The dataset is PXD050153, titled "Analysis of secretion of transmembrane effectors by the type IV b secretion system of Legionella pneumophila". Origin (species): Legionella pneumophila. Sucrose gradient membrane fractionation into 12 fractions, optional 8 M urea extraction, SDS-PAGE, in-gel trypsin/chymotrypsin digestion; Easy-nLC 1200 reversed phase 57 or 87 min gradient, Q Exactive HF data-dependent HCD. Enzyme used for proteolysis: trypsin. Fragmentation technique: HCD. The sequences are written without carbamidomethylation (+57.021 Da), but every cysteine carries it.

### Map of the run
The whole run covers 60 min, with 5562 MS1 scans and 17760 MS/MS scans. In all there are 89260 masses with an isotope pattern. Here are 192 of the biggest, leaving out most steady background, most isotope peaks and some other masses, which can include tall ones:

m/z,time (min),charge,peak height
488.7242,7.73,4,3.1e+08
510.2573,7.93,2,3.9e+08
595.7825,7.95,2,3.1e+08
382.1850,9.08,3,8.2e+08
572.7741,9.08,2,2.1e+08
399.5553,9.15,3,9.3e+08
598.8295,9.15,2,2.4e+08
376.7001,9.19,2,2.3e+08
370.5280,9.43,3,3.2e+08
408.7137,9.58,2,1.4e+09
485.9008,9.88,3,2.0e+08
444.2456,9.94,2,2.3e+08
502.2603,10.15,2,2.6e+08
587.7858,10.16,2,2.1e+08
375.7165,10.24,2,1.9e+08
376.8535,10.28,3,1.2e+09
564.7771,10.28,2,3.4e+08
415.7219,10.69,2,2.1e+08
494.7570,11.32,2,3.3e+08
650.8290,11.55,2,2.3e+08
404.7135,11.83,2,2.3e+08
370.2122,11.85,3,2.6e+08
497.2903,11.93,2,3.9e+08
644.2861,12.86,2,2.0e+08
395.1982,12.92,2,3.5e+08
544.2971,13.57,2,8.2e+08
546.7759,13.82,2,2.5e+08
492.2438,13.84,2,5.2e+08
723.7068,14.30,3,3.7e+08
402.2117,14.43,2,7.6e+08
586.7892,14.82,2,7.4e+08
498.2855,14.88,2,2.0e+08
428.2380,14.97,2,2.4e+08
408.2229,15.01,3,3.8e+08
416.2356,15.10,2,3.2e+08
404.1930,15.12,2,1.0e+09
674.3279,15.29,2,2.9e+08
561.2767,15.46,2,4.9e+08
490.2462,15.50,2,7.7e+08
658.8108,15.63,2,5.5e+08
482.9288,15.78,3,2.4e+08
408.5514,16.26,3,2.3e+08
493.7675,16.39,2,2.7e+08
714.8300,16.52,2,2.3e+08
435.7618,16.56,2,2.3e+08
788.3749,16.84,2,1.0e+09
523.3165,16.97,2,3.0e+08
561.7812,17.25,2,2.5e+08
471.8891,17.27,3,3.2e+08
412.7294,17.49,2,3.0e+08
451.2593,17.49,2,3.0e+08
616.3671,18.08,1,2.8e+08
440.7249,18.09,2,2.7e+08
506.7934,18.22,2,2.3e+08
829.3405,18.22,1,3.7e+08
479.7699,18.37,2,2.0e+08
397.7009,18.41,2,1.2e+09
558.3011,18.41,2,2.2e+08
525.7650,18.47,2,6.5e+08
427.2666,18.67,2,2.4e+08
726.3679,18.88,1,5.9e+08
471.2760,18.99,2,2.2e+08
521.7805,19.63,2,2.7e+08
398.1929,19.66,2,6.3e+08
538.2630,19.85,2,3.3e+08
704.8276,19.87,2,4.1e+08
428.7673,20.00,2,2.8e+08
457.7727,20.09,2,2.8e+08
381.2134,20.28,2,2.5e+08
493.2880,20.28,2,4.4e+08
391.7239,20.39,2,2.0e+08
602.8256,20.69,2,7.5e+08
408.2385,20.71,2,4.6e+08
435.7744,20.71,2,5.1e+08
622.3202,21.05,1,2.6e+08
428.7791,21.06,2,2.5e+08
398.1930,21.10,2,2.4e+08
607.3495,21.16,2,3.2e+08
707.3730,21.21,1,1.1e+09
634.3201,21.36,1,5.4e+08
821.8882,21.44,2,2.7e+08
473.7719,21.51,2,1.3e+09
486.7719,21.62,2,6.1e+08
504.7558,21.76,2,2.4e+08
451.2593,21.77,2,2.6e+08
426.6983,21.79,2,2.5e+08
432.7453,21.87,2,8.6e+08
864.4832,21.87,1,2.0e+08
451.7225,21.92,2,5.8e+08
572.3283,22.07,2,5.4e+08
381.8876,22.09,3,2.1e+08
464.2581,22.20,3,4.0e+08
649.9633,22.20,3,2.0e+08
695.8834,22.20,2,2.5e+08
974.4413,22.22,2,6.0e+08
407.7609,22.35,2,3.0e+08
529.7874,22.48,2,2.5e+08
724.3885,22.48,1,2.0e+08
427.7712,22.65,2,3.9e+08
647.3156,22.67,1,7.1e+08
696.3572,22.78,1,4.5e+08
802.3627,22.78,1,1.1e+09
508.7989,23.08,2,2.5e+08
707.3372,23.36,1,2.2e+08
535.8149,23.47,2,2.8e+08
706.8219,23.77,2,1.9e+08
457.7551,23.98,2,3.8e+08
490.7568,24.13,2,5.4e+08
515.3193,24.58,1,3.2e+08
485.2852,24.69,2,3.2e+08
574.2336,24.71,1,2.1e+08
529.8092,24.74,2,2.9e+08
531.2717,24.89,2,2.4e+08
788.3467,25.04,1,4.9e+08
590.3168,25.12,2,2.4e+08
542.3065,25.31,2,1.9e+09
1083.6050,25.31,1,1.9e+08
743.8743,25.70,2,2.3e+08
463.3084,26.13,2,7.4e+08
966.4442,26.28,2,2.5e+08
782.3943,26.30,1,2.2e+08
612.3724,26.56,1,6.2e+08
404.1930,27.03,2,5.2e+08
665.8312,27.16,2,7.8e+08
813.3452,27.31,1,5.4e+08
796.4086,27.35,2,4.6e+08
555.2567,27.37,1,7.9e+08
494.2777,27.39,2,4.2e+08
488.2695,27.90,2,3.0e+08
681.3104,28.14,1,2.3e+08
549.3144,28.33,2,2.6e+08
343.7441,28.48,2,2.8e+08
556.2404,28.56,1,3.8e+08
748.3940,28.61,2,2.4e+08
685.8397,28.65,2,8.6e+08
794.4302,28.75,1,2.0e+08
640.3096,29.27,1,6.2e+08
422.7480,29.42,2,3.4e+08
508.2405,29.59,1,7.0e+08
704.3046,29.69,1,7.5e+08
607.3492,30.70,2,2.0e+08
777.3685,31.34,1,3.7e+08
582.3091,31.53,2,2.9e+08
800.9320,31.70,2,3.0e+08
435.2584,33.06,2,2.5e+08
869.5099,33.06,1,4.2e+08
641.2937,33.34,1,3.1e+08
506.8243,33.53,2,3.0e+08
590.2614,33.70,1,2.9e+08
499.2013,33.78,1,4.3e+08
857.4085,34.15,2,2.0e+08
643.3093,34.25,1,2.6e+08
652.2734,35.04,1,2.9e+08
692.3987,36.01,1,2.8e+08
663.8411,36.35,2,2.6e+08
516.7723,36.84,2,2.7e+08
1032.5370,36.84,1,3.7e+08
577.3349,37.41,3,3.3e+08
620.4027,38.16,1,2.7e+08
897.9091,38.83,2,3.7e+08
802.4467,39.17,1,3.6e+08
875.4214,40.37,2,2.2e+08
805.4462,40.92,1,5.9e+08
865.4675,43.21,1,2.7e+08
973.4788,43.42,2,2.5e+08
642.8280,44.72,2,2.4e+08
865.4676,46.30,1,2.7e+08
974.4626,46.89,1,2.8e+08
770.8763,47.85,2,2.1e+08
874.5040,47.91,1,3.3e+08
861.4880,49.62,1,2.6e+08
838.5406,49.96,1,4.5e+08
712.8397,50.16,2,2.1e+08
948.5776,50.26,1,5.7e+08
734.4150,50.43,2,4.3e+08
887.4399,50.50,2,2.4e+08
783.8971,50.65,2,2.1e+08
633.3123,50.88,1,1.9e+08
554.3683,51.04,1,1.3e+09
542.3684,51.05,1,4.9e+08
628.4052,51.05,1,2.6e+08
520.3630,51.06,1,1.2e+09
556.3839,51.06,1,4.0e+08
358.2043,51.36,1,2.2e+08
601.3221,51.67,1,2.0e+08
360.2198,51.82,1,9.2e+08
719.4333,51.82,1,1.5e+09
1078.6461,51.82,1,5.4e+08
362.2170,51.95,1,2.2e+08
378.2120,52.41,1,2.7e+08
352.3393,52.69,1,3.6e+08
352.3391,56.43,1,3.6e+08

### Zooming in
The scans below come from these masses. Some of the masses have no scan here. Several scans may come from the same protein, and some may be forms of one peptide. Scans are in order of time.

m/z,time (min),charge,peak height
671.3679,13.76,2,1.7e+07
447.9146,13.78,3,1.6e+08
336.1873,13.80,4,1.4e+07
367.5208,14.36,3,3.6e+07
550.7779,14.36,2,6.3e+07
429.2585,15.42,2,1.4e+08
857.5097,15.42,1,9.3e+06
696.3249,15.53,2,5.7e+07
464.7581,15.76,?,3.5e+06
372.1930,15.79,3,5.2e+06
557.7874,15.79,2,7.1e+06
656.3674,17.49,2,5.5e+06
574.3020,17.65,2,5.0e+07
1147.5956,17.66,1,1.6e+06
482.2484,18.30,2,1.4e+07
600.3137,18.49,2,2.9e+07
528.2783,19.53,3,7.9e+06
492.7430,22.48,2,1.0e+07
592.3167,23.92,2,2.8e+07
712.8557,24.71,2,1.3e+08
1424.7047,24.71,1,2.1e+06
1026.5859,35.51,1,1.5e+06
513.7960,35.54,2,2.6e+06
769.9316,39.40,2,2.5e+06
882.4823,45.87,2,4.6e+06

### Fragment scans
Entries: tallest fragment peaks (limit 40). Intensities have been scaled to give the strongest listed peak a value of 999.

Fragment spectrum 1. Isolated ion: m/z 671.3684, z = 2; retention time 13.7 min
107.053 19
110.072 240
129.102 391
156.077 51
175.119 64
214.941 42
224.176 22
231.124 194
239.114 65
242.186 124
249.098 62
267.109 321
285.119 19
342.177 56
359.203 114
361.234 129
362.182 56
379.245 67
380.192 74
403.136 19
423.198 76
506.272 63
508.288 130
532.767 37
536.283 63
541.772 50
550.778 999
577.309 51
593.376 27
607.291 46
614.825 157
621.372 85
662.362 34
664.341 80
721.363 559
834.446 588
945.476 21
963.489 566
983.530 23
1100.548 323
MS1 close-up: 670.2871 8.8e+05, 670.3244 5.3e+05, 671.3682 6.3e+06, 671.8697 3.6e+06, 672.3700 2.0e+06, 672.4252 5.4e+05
Best candidate: IKHEIGSAFPSR (99%)
Source protein: Cell shape-determining protein MreB (mreB_1, A0A0C9N220)
Peaks accounted for: 550.778 = y10++, 834.446 = y8+, 963.489 = y9+, 721.363 = y7+, 1100.548 = y10+, 267.109 = internal HE, 110.072 = immonium H, 614.825 = y11++, 508.288 = b4+, 361.234 = b3-H2O+, 242.186 = b2+, 359.203 = y3+, 621.372 = b5+, 664.341 = y6+, 380.192 = internal HEI, 379.245 = b3+, 239.114 = internal HE-CO, 175.119 = y1+, 506.272 = y4+, 249.098 = internal HE-H2O, 342.177 = y3-NH3+, 362.182 = internal HEI-H2O, 577.309 = y5+, 541.772 = y10-H2O++, 662.362 = prec-H2O++, 593.376 = a5+, 983.530 = b9+, 224.176 = b2-H2O+, 945.476 = y9-H2O+

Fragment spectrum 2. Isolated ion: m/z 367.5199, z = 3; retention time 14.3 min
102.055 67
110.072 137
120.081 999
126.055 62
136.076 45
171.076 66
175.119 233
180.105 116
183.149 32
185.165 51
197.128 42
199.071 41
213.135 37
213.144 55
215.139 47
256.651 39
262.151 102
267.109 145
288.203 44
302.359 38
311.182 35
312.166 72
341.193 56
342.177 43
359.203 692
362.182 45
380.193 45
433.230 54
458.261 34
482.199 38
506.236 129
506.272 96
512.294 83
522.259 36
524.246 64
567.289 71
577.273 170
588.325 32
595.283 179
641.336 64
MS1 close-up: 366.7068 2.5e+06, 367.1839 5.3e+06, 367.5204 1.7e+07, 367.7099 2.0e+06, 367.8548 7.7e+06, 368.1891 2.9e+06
Relative to scan 1, the neutral mass is about 241.18 Da lighter. Shared peaks include scan 1's y1+, y3+ and y4+. Moved by the same mass: that scan's b4+ to 267.109 (b2+ here), b5+ to 380.193 (b3+ here).
Best candidate: HEIGSAFPSR (99%)
Source protein: Cell shape-determining protein MreB (mreB_1, A0A0C9N220)
Peaks accounted for: 120.081 = immonium F, 359.203 = y3+, 175.119 = y1+, 595.283 = b6+, 577.273 = b6-H2O+, 267.109 = b2+, 110.072 = immonium H, 506.236 = b5-H2O+, 180.105 = y3++, 262.151 = y2+, 506.272 = y4+, 567.289 = a6+, 102.055 = immonium E, 524.246 = b5+, 341.193 = y3-H2O+, 380.193 = b3+, 362.182 = b3-H2O+, 342.177 = y3-NH3+

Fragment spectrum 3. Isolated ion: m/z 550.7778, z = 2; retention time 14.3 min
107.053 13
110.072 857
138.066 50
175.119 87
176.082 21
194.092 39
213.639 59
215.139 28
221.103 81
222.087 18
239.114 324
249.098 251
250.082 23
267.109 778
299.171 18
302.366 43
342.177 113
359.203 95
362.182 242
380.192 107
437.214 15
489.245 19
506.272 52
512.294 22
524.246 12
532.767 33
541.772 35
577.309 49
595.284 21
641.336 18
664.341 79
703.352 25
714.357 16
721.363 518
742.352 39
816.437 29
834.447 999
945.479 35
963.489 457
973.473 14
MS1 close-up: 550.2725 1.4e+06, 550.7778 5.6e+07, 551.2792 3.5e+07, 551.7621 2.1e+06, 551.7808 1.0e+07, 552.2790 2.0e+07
Same neutral mass as scan 2, in a different charge state and at about the same time. The peaks in common include that scan's b2+, b3+, b5+, b6+, y1+, y3+ and y4+.
Best candidate: HEIGSAFPSR (99%)
Source protein: Cell shape-determining protein MreB (mreB_1, A0A0C9N220)
Peaks accounted for: 834.447 = y8+, 110.072 = immonium H, 267.109 = b2+, 721.363 = y7+, 963.489 = y9+, 239.114 = a2+, 249.098 = b2-H2O+, 362.182 = b3-H2O+, 342.177 = y3-NH3+, 380.192 = b3+, 359.203 = y3+, 175.119 = y1+, 664.341 = y6+, 506.272 = y4+, 577.309 = y5+, 742.352 = b7+, 541.772 = prec-H2O++, 945.479 = y9-H2O+, 816.437 = y8-H2O+, 703.352 = y7-H2O+, 595.284 = b6+, 489.245 = y4-NH3+, 714.357 = a7+, 437.214 = b4+, 524.246 = b5+

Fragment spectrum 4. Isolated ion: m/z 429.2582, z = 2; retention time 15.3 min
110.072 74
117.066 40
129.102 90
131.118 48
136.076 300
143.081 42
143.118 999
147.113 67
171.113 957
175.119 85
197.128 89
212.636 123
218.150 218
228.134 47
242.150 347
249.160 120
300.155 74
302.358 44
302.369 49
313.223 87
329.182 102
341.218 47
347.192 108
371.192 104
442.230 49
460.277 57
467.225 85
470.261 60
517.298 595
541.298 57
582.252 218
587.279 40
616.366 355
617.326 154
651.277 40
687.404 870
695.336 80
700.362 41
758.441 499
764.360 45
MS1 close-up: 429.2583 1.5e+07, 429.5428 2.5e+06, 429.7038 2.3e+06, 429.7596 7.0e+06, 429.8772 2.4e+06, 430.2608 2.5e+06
Best candidate: VAAVGLEAK (99%)
Source protein: Cell shape-determining protein MreB (mreB_1, A0A0C9N220)
Peaks accounted for: 143.118 = a2+, 171.113 = b2+, 687.404 = y7+, 517.298 = y5+, 758.441 = y8+, 616.366 = y6+, 242.150 = b3+, 218.150 = y2+, 347.192 = y3+, 371.192 = internal GLEA, 329.182 = y3-H2O+, 129.102 = y1-H2O+, 313.223 = a4+, 300.155 = internal GLE, 147.113 = y1+, 460.277 = y4+, 228.134 = internal AVG, 341.218 = b4+, 143.081 = internal AA

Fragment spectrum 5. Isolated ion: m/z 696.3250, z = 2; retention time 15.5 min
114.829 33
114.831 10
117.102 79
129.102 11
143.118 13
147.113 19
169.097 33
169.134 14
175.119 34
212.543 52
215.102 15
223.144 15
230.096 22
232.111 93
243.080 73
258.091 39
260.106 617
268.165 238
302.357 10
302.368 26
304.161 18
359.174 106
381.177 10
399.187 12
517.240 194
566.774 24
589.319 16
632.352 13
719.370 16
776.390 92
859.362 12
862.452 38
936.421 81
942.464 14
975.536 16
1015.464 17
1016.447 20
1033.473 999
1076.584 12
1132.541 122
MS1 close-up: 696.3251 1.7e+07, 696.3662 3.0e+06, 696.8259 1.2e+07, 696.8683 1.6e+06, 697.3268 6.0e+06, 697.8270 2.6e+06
Best candidate: VCVPCGSTQVER (99%)
Source protein: Cell shape-determining protein MreB (mreB_1, A0A0C9N220)
Peaks accounted for: 1033.473 = y9+, 260.106 = b2+, 517.240 = y9++, 1132.541 = y10+, 359.174 = b3+, 232.111 = a2+, 776.390 = y7+, 936.421 = y8+, 258.091 = internal PC, 175.119 = y1+, 566.774 = y10++, 230.096 = internal PC-CO, 1016.447 = y9-NH3+, 304.161 = y2+, 1015.464 = y9-H2O+, 719.370 = y6+

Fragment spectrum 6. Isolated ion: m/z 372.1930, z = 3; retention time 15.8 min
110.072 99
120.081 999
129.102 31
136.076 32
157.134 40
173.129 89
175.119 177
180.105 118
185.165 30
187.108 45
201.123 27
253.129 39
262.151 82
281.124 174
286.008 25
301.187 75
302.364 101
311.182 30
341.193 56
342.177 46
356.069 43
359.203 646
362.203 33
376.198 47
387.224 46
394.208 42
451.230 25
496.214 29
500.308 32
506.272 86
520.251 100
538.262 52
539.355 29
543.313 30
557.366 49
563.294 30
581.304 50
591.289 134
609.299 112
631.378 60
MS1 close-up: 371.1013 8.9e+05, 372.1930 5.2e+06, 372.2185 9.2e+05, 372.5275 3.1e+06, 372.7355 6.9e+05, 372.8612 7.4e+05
Relative to scan 3, the neutral mass is about 14.02 Da heavier. The peaks in common include scan 3's y1+, y3+ and y4+. Shifted by that mass: scan 3's b2+ to 281.124, b3+ to 394.208, b4+ to 451.230, b5+ to 538.262, b6+ to 609.299.
Best candidate: HE[Methyl]IGSAFPSR (90%)
Source protein: Cell shape-determining protein MreB (mreB_1, A0A0C9N220)
Peaks accounted for: 120.081 = immonium F, 359.203 = y3+, 175.119 = y1+, 281.124 = b2+, 591.289 = b6-H2O+, 180.105 = y3++, 609.299 = b6+, 520.251 = b5-H2O+, 110.072 = immonium H, 506.272 = y4+, 262.151 = y2+, 341.193 = y3-H2O+, 538.262 = b5+, 581.304 = a6+, 376.198 = b3-H2O+, 342.177 = y3-NH3+, 394.208 = b3+, 253.129 = a2+, 451.230 = b4+

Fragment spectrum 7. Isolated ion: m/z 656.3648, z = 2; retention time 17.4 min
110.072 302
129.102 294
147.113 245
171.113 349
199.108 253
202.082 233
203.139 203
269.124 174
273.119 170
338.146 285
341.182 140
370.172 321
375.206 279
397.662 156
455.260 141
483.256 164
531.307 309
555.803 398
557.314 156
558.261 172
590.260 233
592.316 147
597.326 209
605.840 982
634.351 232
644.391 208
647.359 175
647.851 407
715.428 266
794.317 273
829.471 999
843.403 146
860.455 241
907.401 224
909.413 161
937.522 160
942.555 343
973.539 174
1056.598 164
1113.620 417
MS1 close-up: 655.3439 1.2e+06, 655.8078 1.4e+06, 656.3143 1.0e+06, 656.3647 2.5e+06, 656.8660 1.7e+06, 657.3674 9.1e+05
Best candidate: TPGNINAIRPMK (99%)
Source protein: Cell shape-determining protein MreB (mreB_1, A0A0C9N220)
Peaks accounted for: 829.471 = y7+, 605.840 = y11++, 1113.620 = y10+, 647.851 = prec-NH3++, 171.113 = a2+, 942.555 = y8+, 370.172 = b4+, 531.307 = y4+, 129.102 = y1-H2O+, 375.206 = y3+, 715.428 = y6+, 199.108 = b2+, 147.113 = y1+, 597.326 = y11-NH3++, 644.391 = y5+, 647.359 = prec-H2O++, 269.124 = internal PGN, 483.256 = b5+, 1056.598 = y9+, 937.522 = b9+, 557.314 = y10++, 455.260 = a5+

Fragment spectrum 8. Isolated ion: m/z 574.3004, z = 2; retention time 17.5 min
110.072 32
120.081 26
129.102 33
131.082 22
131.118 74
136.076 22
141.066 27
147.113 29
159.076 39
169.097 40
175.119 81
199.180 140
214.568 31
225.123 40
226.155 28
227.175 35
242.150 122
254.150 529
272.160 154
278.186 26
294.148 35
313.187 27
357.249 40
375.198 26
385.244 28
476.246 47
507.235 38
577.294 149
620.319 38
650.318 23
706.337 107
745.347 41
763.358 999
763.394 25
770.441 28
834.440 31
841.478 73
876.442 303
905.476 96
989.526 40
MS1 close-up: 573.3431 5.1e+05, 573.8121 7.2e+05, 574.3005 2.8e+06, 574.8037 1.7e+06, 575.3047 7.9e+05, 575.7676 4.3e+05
Best candidate: GTLIGETTAER (99%)
Source protein: Cell shape-determining protein MreB (mreB_1, A0A0C9N220)
Peaks accounted for: 763.358 = y7+, 254.150 = b3-H2O+, 876.442 = y8+, 272.160 = b3+, 577.294 = y5+, 199.180 = internal LI-CO, 706.337 = y6+, 175.119 = y1+, 476.246 = y4+, 745.347 = y7-H2O+, 357.249 = a4+, 989.526 = y9+, 159.076 = b2+, 227.175 = internal LI, 385.244 = b4+, 141.066 = b2-H2O+, 375.198 = y3+, 131.082 = a2+

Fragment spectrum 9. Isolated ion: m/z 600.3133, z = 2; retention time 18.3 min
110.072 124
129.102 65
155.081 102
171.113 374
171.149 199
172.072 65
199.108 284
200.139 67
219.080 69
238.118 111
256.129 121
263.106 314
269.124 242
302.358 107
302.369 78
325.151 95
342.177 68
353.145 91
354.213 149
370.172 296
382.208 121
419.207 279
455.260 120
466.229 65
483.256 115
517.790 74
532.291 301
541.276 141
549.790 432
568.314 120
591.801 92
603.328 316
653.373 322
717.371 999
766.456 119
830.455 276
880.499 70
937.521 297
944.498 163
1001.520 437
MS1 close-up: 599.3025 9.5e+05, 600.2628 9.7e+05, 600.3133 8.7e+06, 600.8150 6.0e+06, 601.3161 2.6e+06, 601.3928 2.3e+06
Relative to scan 7, this peptide measures about 112.10 Da lighter. Recurring here: that scan's b2+, b4+, b5+ and b9+. Moved by the same mass: that scan's y3+ to 263.106 (y2+ here), y4+ to 419.207 (y3+ here), y5+ to 532.291 (y4+ here), y6+ to 603.328 (y5+ here), y7+ to 717.371 (y6+ here).
Best candidate: TPGNINAIRPM[Oxidation] (99%)
Source protein: Cell shape-determining protein MreB (mreB_1, A0A0C9N220)
Peaks accounted for: 717.371 = y6+, 1001.520 = y9+, 549.790 = y10++, 171.113 = a2+, 653.373 = y6-CH4SO+, 603.328 = y5+, 263.106 = y2+, 532.291 = y4+, 937.521 = b9+, 370.172 = b4+, 199.108 = b2+, 419.207 = y3+, 830.455 = y7+, 269.124 = internal PGN, 944.498 = y8+, 541.276 = y10-NH3++, 382.208 = internal PGNI, 256.129 = b3+, 568.314 = prec-CH4SO++, 455.260 = a5+, 766.456 = y7-CH4SO+, 483.256 = b5+, 238.118 = b3-H2O+, 155.081 = internal PG, 591.801 = prec-NH3++, 353.145 = b4-NH3+, 517.790 = b10++, 880.499 = y8-CH4SO+, 342.177 = a4+, 466.229 = b5-NH3+, 172.072 = internal GN

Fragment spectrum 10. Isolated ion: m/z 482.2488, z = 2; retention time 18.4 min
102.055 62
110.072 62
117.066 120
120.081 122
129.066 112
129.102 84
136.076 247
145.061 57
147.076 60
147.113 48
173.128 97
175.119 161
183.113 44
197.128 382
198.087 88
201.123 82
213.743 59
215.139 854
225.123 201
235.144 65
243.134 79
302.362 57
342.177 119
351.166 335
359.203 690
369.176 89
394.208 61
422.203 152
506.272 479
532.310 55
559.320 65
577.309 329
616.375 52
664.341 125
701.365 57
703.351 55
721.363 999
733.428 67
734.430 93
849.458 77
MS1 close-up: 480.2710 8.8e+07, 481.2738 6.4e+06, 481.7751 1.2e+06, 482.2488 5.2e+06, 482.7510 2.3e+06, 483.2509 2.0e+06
Relative to scan 2, the neutral mass is about 137.05 Da lighter. Shared peaks include scan 2's y1+, y3+ and y4+. Moved by the same mass: scan 2's b3+ to 243.134 (b2+ here).
Best candidate: EIGSAFPSR (99%)
Source protein: Cell shape-determining protein MreB (mreB_1, A0A0C9N220)
Peaks accounted for: 721.363 = y7+, 215.139 = a2+, 359.203 = y3+, 506.272 = y4+, 577.309 = y5+, 225.123 = b2-H2O+, 175.119 = y1+, 664.341 = y6+, 120.081 = immonium F, 117.066 = internal GS-CO, 342.177 = y3-NH3+, 369.176 = b4-H2O+, 243.134 = b2+, 102.055 = a1+, 145.061 = internal GS, 703.351 = y7-H2O+

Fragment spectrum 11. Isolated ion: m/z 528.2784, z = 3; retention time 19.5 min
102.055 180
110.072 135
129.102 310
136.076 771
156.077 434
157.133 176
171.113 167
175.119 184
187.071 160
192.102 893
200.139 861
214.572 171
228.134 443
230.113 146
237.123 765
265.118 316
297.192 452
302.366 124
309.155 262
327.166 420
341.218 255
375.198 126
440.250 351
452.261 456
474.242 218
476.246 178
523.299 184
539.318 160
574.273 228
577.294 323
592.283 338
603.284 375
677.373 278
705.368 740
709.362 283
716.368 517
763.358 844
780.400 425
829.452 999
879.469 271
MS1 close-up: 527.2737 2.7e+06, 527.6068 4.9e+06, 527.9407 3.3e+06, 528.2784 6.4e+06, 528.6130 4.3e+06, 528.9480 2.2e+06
Best candidate: RNYGTLIGETTAER picked at isotope +2 (90%)
Source protein: Cell shape-determining protein MreB (mreB_1, A0A0C9N220)
Peaks accounted for: 763.358 = y7+, 136.076 = immonium Y, 705.368 = b6+, 592.283 = b5+, 577.294 = y5+, 677.373 = a6+, 574.273 = b5-H2O+, 175.119 = y1+, 102.055 = immonium E, 476.246 = y4+, 230.113 = y4-NH3++, 375.198 = y3+

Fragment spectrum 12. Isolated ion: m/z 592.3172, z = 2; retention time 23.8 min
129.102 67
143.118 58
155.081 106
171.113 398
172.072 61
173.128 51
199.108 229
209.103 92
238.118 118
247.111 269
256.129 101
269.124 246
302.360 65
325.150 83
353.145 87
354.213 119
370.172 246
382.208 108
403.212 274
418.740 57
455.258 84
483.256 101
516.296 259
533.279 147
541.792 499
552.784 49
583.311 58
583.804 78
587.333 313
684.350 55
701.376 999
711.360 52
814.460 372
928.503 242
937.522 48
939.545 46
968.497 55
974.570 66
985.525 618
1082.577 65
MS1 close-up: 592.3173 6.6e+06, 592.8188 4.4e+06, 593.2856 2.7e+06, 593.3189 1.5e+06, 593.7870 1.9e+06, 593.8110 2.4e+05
Relative to scan 9, this peptide measures about 15.99 Da lighter. Recurring here: scan 9's b2+, b3+, b4+, b5+ and b9+. Shifted by that mass: that scan's y2+ to 247.111, y3+ to 403.212, y4+ to 516.296, y5+ to 587.333, y6+ to 701.376.
Best candidate: TPGNINAIRPM (99%)
Source protein: Cell shape-determining protein MreB (mreB_1, A0A0C9N220)
Peaks accounted for: 701.376 = y6+, 985.525 = y9+, 541.792 = y10++, 171.113 = a2+, 814.460 = y7+, 587.333 = y5+, 403.212 = y3+, 247.111 = y2+, 516.296 = y4+, 269.124 = internal PGN, 370.172 = b4+, 928.503 = y8+, 199.108 = b2+, 533.279 = y10-NH3++, 238.118 = b3-H2O+, 382.208 = internal PGNI, 155.081 = internal PG, 483.256 = b5+, 256.129 = b3+, 353.145 = b4-NH3+, 455.258 = a5+, 583.804 = prec-NH3++, 1082.577 = y10+, 172.072 = internal GN, 583.311 = prec-H2O++, 968.497 = y9-NH3+, 684.350 = y6-NH3+, 937.522 = b9+

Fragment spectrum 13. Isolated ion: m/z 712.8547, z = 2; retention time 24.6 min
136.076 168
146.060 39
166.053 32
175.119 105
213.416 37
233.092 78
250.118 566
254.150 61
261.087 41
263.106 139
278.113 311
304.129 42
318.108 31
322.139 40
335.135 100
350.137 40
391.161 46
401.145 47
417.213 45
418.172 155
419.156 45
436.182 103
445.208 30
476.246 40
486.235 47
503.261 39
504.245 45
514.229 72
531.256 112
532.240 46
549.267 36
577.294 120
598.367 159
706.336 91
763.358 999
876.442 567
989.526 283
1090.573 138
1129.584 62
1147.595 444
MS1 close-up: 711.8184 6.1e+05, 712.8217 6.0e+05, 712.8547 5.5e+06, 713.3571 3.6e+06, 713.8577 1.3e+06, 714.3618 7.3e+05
Against scan 8, the neutral mass is about 277.11 Da heavier. The peaks in common include that scan's y1+, y4+, y5+, y6+, y7+, y8+ and y9+. Moved by the same mass: that scan's b2+ to 436.182 (b4+ here), b3+ to 549.267 (b5+ here).
Best candidate: NYGTLIGETTAER (99%)
Source protein: Cell shape-determining protein MreB (mreB_1, A0A0C9N220)
Peaks accounted for: 763.358 = y7+, 876.442 = y8+, 250.118 = a2+, 1147.595 = y11+, 278.113 = b2+, 989.526 = y9+, 136.076 = immonium Y, 418.172 = b4-H2O+, 1090.573 = y10+, 577.294 = y5+, 531.256 = b5-H2O+, 175.119 = y1+, 436.182 = b4+, 335.135 = b3+, 706.336 = y6+, 1129.584 = y11-H2O+, 532.240 = b5-NH3+, 419.156 = b4-NH3+, 304.129 = internal YGT-H2O, 261.087 = b2-NH3+, 476.246 = y4+, 322.139 = internal YGT, 549.267 = b5+, 318.108 = b3-NH3+

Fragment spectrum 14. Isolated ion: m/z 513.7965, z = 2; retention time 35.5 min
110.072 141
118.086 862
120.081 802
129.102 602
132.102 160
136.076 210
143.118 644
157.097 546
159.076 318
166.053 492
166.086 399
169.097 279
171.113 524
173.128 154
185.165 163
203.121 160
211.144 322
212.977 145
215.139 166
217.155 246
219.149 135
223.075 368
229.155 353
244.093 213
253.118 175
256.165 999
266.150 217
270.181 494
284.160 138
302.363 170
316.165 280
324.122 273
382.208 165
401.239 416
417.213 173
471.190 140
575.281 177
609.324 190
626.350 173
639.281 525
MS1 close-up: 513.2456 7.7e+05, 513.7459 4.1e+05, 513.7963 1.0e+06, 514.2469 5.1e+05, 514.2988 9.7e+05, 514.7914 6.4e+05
Best candidate: GIVLNEPSVV (99%)
Source protein: Cell shape-determining protein MreB (mreB_1, A0A0C9N220)
Peaks accounted for: 118.086 = y1+, 143.118 = a2+, 171.113 = b2+, 270.181 = b3+, 401.239 = y4+, 217.155 = y2+, 266.150 = internal PSV-H2O, 609.324 = b6-NH3+, 626.350 = b6+, 284.160 = internal PSV

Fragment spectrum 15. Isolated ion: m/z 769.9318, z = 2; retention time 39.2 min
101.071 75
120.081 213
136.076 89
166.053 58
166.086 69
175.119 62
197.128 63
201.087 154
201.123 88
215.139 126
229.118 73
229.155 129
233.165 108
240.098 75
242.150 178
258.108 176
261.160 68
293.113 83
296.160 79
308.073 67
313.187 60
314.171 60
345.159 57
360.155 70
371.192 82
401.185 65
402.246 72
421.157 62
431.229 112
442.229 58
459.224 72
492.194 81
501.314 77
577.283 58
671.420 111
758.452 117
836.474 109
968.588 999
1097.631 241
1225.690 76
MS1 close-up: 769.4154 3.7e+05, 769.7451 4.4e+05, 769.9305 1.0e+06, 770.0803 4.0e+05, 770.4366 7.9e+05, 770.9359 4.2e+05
Best candidate: EALQEPLSGIVGAVR (99%)
Source protein: Cell shape-determining protein MreB (mreB_1, A0A0C9N220)
Peaks accounted for: 968.588 = y10+, 1097.631 = y11+, 242.150 = internal LQ, 258.108 = internal QE, 201.087 = b2+, 758.452 = y8+, 671.420 = y7+, 201.123 = internal LS, 371.192 = internal LQE, 296.160 = b3-H2O+, 501.314 = y5+, 1225.690 = y12+, 101.071 = immonium Q, 240.098 = internal QE-H2O, 402.246 = y4+, 175.119 = y1+, 314.171 = b3+, 313.187 = internal ALQ, 442.229 = b4+

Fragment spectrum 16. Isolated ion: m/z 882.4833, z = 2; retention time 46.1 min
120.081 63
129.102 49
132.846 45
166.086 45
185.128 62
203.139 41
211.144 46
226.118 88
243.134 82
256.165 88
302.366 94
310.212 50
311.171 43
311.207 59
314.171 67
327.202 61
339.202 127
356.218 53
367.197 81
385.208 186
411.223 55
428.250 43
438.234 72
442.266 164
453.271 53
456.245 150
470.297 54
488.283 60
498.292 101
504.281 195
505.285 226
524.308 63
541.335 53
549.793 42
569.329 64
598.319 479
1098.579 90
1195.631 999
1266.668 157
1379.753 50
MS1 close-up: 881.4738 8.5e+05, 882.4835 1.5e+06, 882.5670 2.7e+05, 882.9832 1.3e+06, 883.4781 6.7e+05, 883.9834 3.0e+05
Best candidate: AALELAPPE[Methyl]LAADIAER (30%); else another sequence or form (70%)
Source protein: Cell shape-determining protein MreB (mreB_1, A0A0C9N220), if the peptide is right
Peaks accounted for: 1195.631 = y11+, 598.319 = y11++, 385.208 = b4+, 1266.668 = y12+, 498.292 = b5+, 1098.579 = y10+, 256.165 = b3+, 243.134 = internal LE, 367.197 = b4-H2O+, 314.171 = internal ALE, 569.329 = b6+, 185.128 = internal AL, 488.283 = y4+, 411.223 = internal ELAP, 470.297 = a5+, 541.335 = a6+, 356.218 = internal LEL, 1379.753 = y13+, 549.793 = y10++

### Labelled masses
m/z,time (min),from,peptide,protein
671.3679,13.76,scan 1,IKHEIGSAFPSR,Cell shape-determining protein MreB (A0A0C9N220)
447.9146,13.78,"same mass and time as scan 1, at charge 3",IKHEIGSAFPSR,Cell shape-determining protein MreB (A0A0C9N220)
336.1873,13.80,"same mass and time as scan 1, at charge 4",IKHEIGSAFPSR,Cell shape-determining protein MreB (A0A0C9N220)
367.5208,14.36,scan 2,HEIGSAFPSR,Cell shape-determining protein MreB (A0A0C9N220)
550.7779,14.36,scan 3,HEIGSAFPSR,Cell shape-determining protein MreB (A0A0C9N220)
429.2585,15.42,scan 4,VAAVGLEAK,Cell shape-determining protein MreB (A0A0C9N220)
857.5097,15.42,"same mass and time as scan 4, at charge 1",VAAVGLEAK,Cell shape-determining protein MreB (A0A0C9N220)
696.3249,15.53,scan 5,VCVPCGSTQVER,Cell shape-determining protein MreB (A0A0C9N220)
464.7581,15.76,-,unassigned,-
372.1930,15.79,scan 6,HE[Methyl]IGSAFPSR,Cell shape-determining protein MreB (A0A0C9N220)
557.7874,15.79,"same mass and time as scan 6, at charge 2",HE[Methyl]IGSAFPSR,Cell shape-determining protein MreB (A0A0C9N220)
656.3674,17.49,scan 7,TPGNINAIRPMK,Cell shape-determining protein MreB (A0A0C9N220)
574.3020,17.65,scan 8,GTLIGETTAER,Cell shape-determining protein MreB (A0A0C9N220)
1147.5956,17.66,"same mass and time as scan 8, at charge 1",GTLIGETTAER,Cell shape-determining protein MreB (A0A0C9N220)
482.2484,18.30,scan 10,EIGSAFPSR,Cell shape-determining protein MreB (A0A0C9N220)
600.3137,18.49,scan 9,TPGNINAIRPM[Oxidation],Cell shape-determining protein MreB (A0A0C9N220)
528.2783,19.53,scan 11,RNYGTLIGETTAER picked at isotope +2,Cell shape-determining protein MreB (A0A0C9N220)
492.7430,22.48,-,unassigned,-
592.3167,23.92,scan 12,TPGNINAIRPM,Cell shape-determining protein MreB (A0A0C9N220)
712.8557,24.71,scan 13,NYGTLIGETTAER,Cell shape-determining protein MreB (A0A0C9N220)
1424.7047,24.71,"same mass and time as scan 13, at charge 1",NYGTLIGETTAER,Cell shape-determining protein MreB (A0A0C9N220)
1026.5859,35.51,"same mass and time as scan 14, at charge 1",GIVLNEPSVV,Cell shape-determining protein MreB (A0A0C9N220)
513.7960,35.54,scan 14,GIVLNEPSVV,Cell shape-determining protein MreB (A0A0C9N220)
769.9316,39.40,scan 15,EALQEPLSGIVGAVR,Cell shape-determining protein MreB (A0A0C9N220)
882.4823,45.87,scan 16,AALELAPPE[Methyl]LAADIAER (only a guess),"Cell shape-determining protein MreB (A0A0C9N220), if the peptide is right"

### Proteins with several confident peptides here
- Scans 1, 2, 3, 4, 5, 6, 7, 8, 9, 10, 11, 12, 13, 14 and 15: 12 peptides of Cell shape-determining protein MreB (mreB_1, A0A0C9N220). These scans cover residues 30-39, 50-58, 64-75, 110-121, 202-227 and 256-270 of its 345 residues. Scan 16 may belong here too.